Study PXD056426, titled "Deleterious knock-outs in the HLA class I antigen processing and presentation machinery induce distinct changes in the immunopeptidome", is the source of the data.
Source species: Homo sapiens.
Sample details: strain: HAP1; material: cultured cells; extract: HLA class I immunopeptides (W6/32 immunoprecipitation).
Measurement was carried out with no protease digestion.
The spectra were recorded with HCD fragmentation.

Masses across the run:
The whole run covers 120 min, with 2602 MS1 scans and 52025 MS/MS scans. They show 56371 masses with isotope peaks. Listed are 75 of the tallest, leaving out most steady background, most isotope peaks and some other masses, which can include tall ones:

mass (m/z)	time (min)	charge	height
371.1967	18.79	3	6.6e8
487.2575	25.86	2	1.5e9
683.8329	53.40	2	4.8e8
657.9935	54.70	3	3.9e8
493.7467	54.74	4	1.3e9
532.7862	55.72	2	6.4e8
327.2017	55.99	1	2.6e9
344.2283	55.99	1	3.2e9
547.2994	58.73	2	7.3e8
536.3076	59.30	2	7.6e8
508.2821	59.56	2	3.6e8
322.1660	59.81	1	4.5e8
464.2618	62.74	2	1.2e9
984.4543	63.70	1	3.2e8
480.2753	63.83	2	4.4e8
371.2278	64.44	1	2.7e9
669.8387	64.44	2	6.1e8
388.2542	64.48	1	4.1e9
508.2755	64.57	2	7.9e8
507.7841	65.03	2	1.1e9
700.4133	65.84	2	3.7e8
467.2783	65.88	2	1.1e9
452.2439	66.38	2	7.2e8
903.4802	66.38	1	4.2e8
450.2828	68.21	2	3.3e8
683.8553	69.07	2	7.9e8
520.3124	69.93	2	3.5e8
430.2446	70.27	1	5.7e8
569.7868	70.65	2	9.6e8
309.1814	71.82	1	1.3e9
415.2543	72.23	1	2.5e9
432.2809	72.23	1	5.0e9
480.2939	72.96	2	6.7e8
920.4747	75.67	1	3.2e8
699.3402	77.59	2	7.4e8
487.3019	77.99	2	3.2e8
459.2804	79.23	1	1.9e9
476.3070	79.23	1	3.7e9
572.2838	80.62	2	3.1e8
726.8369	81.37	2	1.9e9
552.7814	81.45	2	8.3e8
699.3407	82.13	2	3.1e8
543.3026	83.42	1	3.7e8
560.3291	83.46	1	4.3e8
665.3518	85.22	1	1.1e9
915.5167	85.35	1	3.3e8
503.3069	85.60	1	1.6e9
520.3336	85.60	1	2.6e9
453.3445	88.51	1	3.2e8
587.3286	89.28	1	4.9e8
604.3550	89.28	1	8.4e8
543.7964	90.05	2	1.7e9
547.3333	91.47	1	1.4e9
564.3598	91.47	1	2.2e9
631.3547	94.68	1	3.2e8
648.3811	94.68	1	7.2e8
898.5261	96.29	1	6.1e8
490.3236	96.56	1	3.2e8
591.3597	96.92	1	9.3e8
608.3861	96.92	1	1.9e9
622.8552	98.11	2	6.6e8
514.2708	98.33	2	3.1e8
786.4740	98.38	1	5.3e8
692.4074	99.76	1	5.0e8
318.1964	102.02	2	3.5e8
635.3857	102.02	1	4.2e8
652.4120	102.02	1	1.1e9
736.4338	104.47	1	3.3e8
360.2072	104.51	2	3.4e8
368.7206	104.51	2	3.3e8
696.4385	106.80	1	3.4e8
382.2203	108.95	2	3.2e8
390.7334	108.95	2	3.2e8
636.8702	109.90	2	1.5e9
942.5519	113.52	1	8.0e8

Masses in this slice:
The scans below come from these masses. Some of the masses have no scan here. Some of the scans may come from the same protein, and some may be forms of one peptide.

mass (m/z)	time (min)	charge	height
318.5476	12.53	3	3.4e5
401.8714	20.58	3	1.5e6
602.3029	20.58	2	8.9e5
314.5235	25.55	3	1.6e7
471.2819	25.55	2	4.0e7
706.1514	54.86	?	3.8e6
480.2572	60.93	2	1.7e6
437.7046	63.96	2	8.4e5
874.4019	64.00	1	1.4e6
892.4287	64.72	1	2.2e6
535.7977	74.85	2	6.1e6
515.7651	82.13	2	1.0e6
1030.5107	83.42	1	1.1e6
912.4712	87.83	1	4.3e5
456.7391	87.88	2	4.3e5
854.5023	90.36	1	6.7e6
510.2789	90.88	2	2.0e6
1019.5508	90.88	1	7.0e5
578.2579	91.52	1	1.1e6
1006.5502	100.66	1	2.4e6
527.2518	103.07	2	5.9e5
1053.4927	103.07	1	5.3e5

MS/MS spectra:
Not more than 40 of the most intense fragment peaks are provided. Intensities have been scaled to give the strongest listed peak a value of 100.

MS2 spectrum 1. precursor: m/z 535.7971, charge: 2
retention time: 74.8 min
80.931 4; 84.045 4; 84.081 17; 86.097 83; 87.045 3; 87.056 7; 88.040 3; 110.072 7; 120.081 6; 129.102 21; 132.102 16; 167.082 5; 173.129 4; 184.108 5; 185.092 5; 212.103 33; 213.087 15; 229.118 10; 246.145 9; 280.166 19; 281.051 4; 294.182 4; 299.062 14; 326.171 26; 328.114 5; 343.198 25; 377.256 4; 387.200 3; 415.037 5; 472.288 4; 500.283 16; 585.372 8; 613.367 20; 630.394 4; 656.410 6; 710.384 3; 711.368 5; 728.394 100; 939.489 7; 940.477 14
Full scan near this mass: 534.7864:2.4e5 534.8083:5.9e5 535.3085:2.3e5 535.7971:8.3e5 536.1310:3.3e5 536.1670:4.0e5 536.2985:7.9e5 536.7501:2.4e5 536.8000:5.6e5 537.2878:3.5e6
Possible sequences:
1. RETILDPNL [very strong]
Source protein: Neuron navigator 1 (NAV1, Q8NEY1)
Annotation: y1 at 132.102, y2 at 246.145, y3 at 343.198, b3 at 387.200, b4 at 500.283, b5 at 613.367, b6 at 728.394, b8 at 939.489, y2-NH3 at 229.118, y3-NH3 at 326.171, b6-H2O at 710.384, b6-NH3 at 711.368, a4 at 472.288, a5 at 585.372, int. PN-CO at 184.108, int. DP-CO at 185.092, int. PN at 212.103, int. DP at 213.087, immonium E-H2O at 84.045, immonium L/I at 86.097, immonium N at 87.056, immonium D at 88.040

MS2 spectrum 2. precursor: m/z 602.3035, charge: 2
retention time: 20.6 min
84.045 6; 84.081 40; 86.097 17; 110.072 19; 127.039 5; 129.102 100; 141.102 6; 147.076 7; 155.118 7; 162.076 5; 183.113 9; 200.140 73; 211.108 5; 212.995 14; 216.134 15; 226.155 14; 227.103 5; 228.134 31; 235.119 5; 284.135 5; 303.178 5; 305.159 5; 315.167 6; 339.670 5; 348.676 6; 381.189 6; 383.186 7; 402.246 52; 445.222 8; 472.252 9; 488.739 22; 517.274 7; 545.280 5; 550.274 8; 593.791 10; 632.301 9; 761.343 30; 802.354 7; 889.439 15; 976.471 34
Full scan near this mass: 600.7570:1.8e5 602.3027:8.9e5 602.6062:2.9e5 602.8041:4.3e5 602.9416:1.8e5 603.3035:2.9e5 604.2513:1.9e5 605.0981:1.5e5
Possible sequences:
1. NLSKEDDVRQ [very strong]
Source protein: Small ribosomal subunit protein eS6 (RPS6, P62753)
Annotation: y1 at 147.076, y2 at 303.178, y3 at 402.246, y4 at 517.274, y5 at 632.301, y6 at 761.343, y7 at 889.439, y7++ at 445.222, y8 at 976.471, y8++ at 488.739, y9++ at 545.280, b2 at 228.134, b3 at 315.167, b7 at 802.354, b2-NH3 at 211.108, a2 at 200.140, p-NH3++ at 593.791, int. SK at 216.134, immonium E-H2O at 84.045, immonium K-NH3 at 84.081, immonium L/I at 86.097

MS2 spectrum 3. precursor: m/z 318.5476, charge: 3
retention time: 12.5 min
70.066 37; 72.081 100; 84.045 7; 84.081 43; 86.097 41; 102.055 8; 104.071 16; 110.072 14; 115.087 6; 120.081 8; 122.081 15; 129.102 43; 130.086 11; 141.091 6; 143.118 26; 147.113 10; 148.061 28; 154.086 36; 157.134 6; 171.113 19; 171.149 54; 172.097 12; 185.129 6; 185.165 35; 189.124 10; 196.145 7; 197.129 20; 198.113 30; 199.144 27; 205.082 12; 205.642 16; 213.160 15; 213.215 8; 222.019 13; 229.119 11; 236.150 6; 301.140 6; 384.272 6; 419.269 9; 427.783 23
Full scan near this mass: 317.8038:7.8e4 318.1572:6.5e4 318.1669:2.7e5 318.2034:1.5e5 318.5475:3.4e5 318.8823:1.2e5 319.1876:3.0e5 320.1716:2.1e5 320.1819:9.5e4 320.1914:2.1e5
Possible sequences:
1. VVRKPLNK [strong]
Source protein: Small ribosomal subunit protein eS6 (RPS6, P62753)
Annotation: y1 at 147.113, y4++ at 236.150, y7++ at 427.783, b2 at 199.144, y1-H2O at 129.102, y1-NH3 at 130.086, y7-NH3++ at 419.269, a2 at 171.149, int. VRK at 384.272, immonium P at 70.066, immonium V at 72.081, immonium K-NH3 at 84.081, immonium L/I at 86.097

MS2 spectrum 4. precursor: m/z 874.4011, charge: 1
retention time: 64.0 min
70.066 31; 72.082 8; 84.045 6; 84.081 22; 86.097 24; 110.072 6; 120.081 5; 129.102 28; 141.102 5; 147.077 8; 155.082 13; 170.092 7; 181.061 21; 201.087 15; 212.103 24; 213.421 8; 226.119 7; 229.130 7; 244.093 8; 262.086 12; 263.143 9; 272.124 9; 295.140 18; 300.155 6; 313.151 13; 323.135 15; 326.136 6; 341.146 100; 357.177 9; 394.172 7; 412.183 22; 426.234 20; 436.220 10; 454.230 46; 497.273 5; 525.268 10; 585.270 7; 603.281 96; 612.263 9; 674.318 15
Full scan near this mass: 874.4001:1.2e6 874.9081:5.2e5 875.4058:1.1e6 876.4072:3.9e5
Possible sequences:
1. AEAPGGELM [strong]
Source protein: N-alpha-acetyltransferase 20 (NAA20, P61599)
Annotation: y2 at 263.143, y6 at 603.281, y7 at 674.318, b2 at 201.087, b3 at 272.124, b7 at 612.263, y6-H2O at 585.270, int. PGG at 212.103, int. APG at 226.119, int. GGE at 244.093, int. GEL at 300.155, int. PGGE at 341.146, int. GGEL at 357.177, int. PGGEL at 454.230, immonium P at 70.066, immonium E-H2O at 84.045, immonium L/I at 86.097

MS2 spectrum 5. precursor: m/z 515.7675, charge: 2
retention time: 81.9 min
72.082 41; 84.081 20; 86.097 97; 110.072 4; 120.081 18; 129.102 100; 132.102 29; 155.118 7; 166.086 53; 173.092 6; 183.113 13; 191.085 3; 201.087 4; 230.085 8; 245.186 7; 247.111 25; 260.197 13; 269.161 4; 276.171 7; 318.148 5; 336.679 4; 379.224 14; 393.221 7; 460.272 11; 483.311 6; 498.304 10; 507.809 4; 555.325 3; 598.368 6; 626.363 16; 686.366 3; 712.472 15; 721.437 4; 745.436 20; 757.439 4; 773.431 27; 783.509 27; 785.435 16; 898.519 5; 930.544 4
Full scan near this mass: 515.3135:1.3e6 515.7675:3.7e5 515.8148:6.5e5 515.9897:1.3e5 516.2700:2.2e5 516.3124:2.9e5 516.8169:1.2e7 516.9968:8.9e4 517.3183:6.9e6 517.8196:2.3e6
Possible sequences:
1. AETFALEHL [weak]
2. AADFATHGKL [very weak]
Different peptides fit this precursor.
Source protein: DNA polymerase epsilon catalytic subunit A (POLE, Q07864), if the peptide is right
Annotation, taking the likeliest candidate: y1 at 132.102, y2 at 269.161, b2 at 201.087, a2 at 173.092, immonium L/I at 86.097, immonium H at 110.072, immonium F at 120.081
Probably mixed in: VM[+15.9949]APRTLLL (2+), giving y2 at 245.186, b2 at 247.111, b3 at 318.148, y6 at 712.472, y7 at 783.509, b7 at 785.435, b8 at 898.519, y8 at 930.544

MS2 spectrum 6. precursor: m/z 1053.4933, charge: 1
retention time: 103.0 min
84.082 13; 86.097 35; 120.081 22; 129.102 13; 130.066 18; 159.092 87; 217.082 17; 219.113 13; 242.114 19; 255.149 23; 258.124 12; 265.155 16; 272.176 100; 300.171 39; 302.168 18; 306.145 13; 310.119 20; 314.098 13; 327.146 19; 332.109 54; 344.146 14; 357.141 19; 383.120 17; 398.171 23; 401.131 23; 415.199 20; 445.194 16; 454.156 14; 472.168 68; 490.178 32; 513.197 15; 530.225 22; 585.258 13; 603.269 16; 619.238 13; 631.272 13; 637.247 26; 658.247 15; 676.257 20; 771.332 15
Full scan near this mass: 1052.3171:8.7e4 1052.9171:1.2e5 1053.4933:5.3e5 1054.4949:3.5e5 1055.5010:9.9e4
Possible sequences:
1. WIDDTSAFV [very strong]
Source protein: Poly(A)-specific ribonuclease PARN (PARN, O95453)
Annotation: y2 at 265.155, b2 at 300.171, b3 at 415.199, b4 at 530.225, b5 at 631.272, b7-H2O at 771.332, a2 at 272.176, int. SAF at 306.145, int. DDT-H2O at 314.098, int. DDT at 332.109, int. IDD at 344.146, int. IDDT at 445.194, immonium L/I at 86.097, immonium F at 120.081, immonium W at 159.092

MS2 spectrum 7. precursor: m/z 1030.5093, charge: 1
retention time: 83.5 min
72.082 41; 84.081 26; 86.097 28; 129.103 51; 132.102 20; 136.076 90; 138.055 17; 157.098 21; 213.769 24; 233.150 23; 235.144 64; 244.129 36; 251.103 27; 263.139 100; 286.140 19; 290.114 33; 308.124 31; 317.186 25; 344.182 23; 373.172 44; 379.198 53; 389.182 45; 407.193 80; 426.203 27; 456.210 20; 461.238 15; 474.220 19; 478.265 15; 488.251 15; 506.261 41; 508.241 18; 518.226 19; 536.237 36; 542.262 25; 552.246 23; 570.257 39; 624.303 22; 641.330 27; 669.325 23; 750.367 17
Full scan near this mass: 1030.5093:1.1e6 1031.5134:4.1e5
Possible sequences:
1. YVYSGVETL [very strong]
Source protein: Endonuclease 8-like 3 (NEIL3, Q8TAT5)
Annotation: y1 at 132.102, y2 at 233.150, b2 at 263.139, b3 at 426.203, b5 at 570.257, b6 at 669.325, y3-H2O at 344.182, y7-H2O at 750.367, b5-H2O at 552.246, a2 at 235.144, a5 at 542.262, a6 at 641.330, int. SGV at 244.129, int. GVE at 286.140, int. YSG-H2O at 290.114, int. YSG at 308.124, int. SGVE at 373.172, int. VYSG at 407.193, immonium V at 72.082, immonium L/I at 86.097, immonium Y at 136.076

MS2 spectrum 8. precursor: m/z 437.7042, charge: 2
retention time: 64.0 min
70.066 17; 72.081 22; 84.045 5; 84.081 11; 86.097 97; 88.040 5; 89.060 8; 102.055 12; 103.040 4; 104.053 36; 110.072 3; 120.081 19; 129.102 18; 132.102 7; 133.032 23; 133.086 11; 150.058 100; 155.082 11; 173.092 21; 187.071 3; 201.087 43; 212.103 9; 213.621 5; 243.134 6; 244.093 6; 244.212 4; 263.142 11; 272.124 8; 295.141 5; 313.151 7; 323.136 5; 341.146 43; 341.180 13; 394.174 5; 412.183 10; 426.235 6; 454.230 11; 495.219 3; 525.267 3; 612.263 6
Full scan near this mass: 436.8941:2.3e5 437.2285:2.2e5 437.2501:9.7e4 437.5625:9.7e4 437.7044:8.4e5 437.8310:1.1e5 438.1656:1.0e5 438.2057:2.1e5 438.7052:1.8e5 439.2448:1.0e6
Same neutral mass as scan 4, at another charge and at about the same time. The peaks in common include scan 4's b2, b3, b7 and y2.
Possible sequences:
1. AEAPGGELM [strong]
Source protein: N-alpha-acetyltransferase 20 (NAA20, P61599)
Annotation: y1 at 150.058, y2 at 263.142, b2 at 201.087, b3 at 272.124, b7 at 612.263, a2 at 173.092, int. PG at 155.082, int. GE at 187.071, int. PGG at 212.103, int. EL at 243.134, int. GGE at 244.093, int. PGGE at 341.146, int. PGGEL at 454.230, immonium P at 70.066, immonium E-H2O at 84.045, immonium L/I at 86.097, immonium E at 102.055, immonium M at 104.053

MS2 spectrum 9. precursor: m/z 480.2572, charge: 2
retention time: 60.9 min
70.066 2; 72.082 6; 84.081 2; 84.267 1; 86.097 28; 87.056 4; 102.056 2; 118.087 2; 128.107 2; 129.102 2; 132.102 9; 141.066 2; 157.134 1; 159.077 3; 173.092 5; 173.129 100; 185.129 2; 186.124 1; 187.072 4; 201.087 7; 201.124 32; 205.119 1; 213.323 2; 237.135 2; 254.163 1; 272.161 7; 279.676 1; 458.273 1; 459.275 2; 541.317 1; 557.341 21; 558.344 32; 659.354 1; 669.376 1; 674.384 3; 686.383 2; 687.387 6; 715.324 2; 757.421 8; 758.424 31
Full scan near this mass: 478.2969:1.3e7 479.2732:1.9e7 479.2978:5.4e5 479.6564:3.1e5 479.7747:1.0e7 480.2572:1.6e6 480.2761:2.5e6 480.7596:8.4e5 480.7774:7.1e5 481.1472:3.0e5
Possible sequences:
1. DALSNVDLL [weak]
Annotation: y1 at 132.102, y4 at 459.275, b2 at 187.072, b7 at 715.324, a2 at 159.077, a3 at 272.161, immonium V at 72.082, immonium L/I at 86.097, immonium N at 87.056

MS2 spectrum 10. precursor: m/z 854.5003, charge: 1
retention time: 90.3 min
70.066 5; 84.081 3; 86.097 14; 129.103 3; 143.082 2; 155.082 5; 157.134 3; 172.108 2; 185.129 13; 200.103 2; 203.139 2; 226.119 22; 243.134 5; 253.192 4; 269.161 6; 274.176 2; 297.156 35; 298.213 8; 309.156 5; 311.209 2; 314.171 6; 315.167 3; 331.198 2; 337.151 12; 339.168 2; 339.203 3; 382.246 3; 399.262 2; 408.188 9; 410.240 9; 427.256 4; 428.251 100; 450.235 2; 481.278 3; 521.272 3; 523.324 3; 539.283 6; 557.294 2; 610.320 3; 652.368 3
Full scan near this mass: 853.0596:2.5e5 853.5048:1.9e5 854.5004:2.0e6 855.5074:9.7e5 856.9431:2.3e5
Possible sequences:
1. IAIEPGAAL [very strong]
Source protein: Zinc finger protein 609 (ZNF609, O15014)
Annotation: y2 at 203.139, y3 at 274.176, y4 at 331.198, y5 at 428.251, y6 at 557.294, b2 at 185.129, b3 at 298.213, b4 at 427.256, b7 at 652.368, y6-H2O at 539.283, a2 at 157.134, a4 at 399.262, int. AA at 143.082, int. PG at 155.082, int. GAA at 200.103, int. PGA at 226.119, int. IE at 243.134, int. PGAA at 297.156, int. AIE at 314.171, immonium P at 70.066, immonium L/I at 86.097

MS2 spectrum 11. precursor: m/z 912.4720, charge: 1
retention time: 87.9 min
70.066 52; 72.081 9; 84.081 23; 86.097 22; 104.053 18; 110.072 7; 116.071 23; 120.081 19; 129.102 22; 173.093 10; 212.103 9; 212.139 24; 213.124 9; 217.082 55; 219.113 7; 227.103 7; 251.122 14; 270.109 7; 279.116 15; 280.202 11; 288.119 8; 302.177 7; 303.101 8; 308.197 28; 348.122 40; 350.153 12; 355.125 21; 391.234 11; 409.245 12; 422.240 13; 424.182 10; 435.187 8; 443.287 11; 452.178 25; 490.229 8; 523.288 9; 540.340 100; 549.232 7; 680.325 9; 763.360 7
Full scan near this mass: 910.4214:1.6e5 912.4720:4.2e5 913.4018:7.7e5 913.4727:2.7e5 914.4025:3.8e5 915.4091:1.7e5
Possible sequences:
1. EEGGPPLTL [strong]
Source protein: Folylpolyglutamate synthase, mitochondrial (FPGS, Q05932)
Annotation: y4 at 443.287, y5 at 540.340, b7 at 680.325, b4-H2O at 355.125, b5-H2O at 452.178, b6-H2O at 549.232, b8-H2O at 763.360, a3 at 288.119, int. GGP at 212.103, int. PPL at 308.197, int. PPLT at 409.245, immonium P at 70.066, immonium L/I at 86.097

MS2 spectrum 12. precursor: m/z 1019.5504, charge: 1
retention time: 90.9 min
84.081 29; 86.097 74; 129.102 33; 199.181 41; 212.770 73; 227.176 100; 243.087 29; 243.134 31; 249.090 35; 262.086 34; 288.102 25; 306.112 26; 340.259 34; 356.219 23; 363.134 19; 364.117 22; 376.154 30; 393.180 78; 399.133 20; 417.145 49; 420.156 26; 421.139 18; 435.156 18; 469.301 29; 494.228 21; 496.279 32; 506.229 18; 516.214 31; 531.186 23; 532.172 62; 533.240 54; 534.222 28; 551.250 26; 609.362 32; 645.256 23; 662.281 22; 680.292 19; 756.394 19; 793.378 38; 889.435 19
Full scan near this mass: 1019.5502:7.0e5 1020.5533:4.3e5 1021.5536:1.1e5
Possible sequences:
1. ILLEGTM[+15.9949]NL [very strong]
Source protein: Mediator of RNA polymerase II transcription subunit 24 (MED24, O75448)
Annotation: y3 at 393.180, y4 at 494.228, y5 at 551.250, y6 at 680.292, y7 at 793.378, b2 at 227.176, b3 at 340.259, b4 at 469.301, y5-H2O at 533.240, y5-NH3 at 534.222, y6-H2O at 662.281, y8-NH3 at 889.435, b6-H2O at 609.362, b7-H2O at 756.394, a2 at 199.181, int. LE at 243.134, int. TM[+15.9949] at 249.090, int. M[+15.9949]N at 262.086, int. GTM[+15.9949]-H2O at 288.102, int. GTM[+15.9949] at 306.112, int. LLE at 356.219, int. TM[+15.9949]N at 363.134, int. GTM[+15.9949]N at 420.156, int. EGTM[+15.9949] at 435.156, immonium L/I at 86.097

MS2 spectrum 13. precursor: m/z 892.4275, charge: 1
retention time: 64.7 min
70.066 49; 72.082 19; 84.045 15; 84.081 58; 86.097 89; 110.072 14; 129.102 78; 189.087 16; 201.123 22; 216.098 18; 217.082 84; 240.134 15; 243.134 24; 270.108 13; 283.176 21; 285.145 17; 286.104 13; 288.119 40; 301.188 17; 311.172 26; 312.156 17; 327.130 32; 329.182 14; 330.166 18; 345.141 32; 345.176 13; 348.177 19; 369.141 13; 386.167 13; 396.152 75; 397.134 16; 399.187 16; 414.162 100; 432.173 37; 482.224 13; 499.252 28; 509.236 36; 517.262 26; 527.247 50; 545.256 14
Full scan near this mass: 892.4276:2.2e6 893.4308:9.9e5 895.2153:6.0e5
Possible sequences:
1. SEAGSISEL [very strong]
Source protein: Neuron navigator 1 (NAV1, Q8NEY1)
Annotation: y3 at 348.177, b2 at 217.082, b3 at 288.119, b4 at 345.141, b5 at 432.173, b6 at 545.256, y2-H2O at 243.134, y3-H2O at 330.166, b4-H2O at 327.130, b5-H2O at 414.162, b6-H2O at 527.247, a2 at 189.087, a6 at 517.262, int. SI at 201.123, int. AGS at 216.098, int. AGSI at 329.182, int. GSIS at 345.176, immonium E-H2O at 84.045, immonium L/I at 86.097

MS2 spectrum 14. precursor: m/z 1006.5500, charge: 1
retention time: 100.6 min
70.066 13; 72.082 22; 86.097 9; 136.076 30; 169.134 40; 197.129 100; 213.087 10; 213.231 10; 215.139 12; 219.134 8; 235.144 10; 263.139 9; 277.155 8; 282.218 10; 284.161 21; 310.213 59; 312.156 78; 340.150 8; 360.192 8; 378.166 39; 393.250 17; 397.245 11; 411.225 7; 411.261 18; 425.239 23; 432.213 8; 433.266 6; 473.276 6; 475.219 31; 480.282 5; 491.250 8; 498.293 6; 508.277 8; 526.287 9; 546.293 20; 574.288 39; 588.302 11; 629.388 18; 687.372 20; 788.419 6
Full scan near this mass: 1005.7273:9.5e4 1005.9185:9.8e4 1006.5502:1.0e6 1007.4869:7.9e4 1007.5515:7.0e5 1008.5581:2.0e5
Possible sequences:
1. YVDPVITSI [very strong]
Source protein: Hepatocyte growth factor receptor (MET, P08581)
Annotation: y2 at 219.134, y4 at 433.266, y6 at 629.388, b2 at 263.139, b3 at 378.166, b4 at 475.219, b5 at 574.288, b6 at 687.372, b7 at 788.419, a2 at 235.144, a5 at 546.293, int. PVI at 310.213, int. VDP at 312.156, int. VDPV at 411.225, int. PVIT at 411.261, int. DPVI at 425.239, int. PVITS at 498.293, immonium P at 70.066, immonium V at 72.082, immonium L/I at 86.097, immonium Y at 136.076

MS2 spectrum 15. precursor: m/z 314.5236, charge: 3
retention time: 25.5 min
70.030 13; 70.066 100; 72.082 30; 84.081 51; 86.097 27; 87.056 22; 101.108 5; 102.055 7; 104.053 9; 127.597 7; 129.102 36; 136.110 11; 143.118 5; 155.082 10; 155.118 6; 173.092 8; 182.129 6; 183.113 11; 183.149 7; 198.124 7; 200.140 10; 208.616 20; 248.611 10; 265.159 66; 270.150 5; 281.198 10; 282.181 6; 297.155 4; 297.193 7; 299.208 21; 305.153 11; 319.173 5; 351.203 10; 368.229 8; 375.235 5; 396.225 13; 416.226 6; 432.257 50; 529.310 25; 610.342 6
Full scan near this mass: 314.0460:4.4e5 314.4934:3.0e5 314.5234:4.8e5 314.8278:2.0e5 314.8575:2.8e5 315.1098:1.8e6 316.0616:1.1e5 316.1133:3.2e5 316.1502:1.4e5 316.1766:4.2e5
Possible sequences:
1. KAVNPGRSL [very strong]
Source protein: Bifunctional apoptosis regulator (BFAR, Q9NZS9)
Annotation: y3 at 375.235, y4 at 432.257, y5 at 529.310, y5++ at 265.159, b2 at 200.140, b3 at 299.208, b2-H2O at 182.129, b2-NH3 at 183.113, b3-H2O at 281.198, b3-NH3 at 282.181, b4-NH3 at 396.225, b4-H2O++ at 198.124, a1 at 101.108, int. PG at 155.082, immonium P at 70.066, immonium V at 72.082, immonium K-NH3 at 84.081, immonium L/I at 86.097, immonium N at 87.056

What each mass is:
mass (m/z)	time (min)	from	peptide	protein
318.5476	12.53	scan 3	VVRKPLNK	RPS6
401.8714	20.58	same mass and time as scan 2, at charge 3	NLSKEDDVRQ	RPS6
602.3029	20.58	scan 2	NLSKEDDVRQ	RPS6
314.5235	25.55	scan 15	KAVNPGRSL	BFAR
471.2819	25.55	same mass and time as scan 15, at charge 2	KAVNPGRSL	BFAR
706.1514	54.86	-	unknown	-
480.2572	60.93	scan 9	DALSNVDLL (uncertain)	-
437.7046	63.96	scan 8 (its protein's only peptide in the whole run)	AEAPGGELM	NAA20 (rests on one peptide)
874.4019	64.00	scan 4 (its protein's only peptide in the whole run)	AEAPGGELM	NAA20 (rests on one peptide)
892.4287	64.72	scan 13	SEAGSISEL	NAV1
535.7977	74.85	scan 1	RETILDPNL	NAV1
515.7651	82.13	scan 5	AETFALEHL (only a guess)	POLE, if the peptide is right
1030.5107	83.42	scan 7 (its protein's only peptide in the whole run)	YVYSGVETL	NEIL3 (rests on one peptide)
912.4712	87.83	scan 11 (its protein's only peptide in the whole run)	EEGGPPLTL	FPGS (rests on one peptide)
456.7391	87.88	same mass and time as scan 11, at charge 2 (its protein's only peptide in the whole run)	EEGGPPLTL	FPGS (rests on one peptide)
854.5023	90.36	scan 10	IAIEPGAAL	ZNF609
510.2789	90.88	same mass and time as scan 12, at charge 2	ILLEGTM[+15.9949]NL	MED24
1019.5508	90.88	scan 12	ILLEGTM[+15.9949]NL	MED24
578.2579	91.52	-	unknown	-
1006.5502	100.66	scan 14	YVDPVITSI	MET
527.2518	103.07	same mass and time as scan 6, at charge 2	WIDDTSAFV	PARN
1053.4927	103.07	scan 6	WIDDTSAFV	PARN

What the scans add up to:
- Scans 1 and 13: 2 peptides of Neuron navigator 1 (NAV1, Q8NEY1). These scans cover residues 1631-1639 and 1865-1873 of its 1877 residues.
- Scans 2 and 3: 2 peptides of Small ribosomal subunit protein eS6 (RPS6, P62753). These scans cover residues 146-155 and 157-164 of its 249 residues.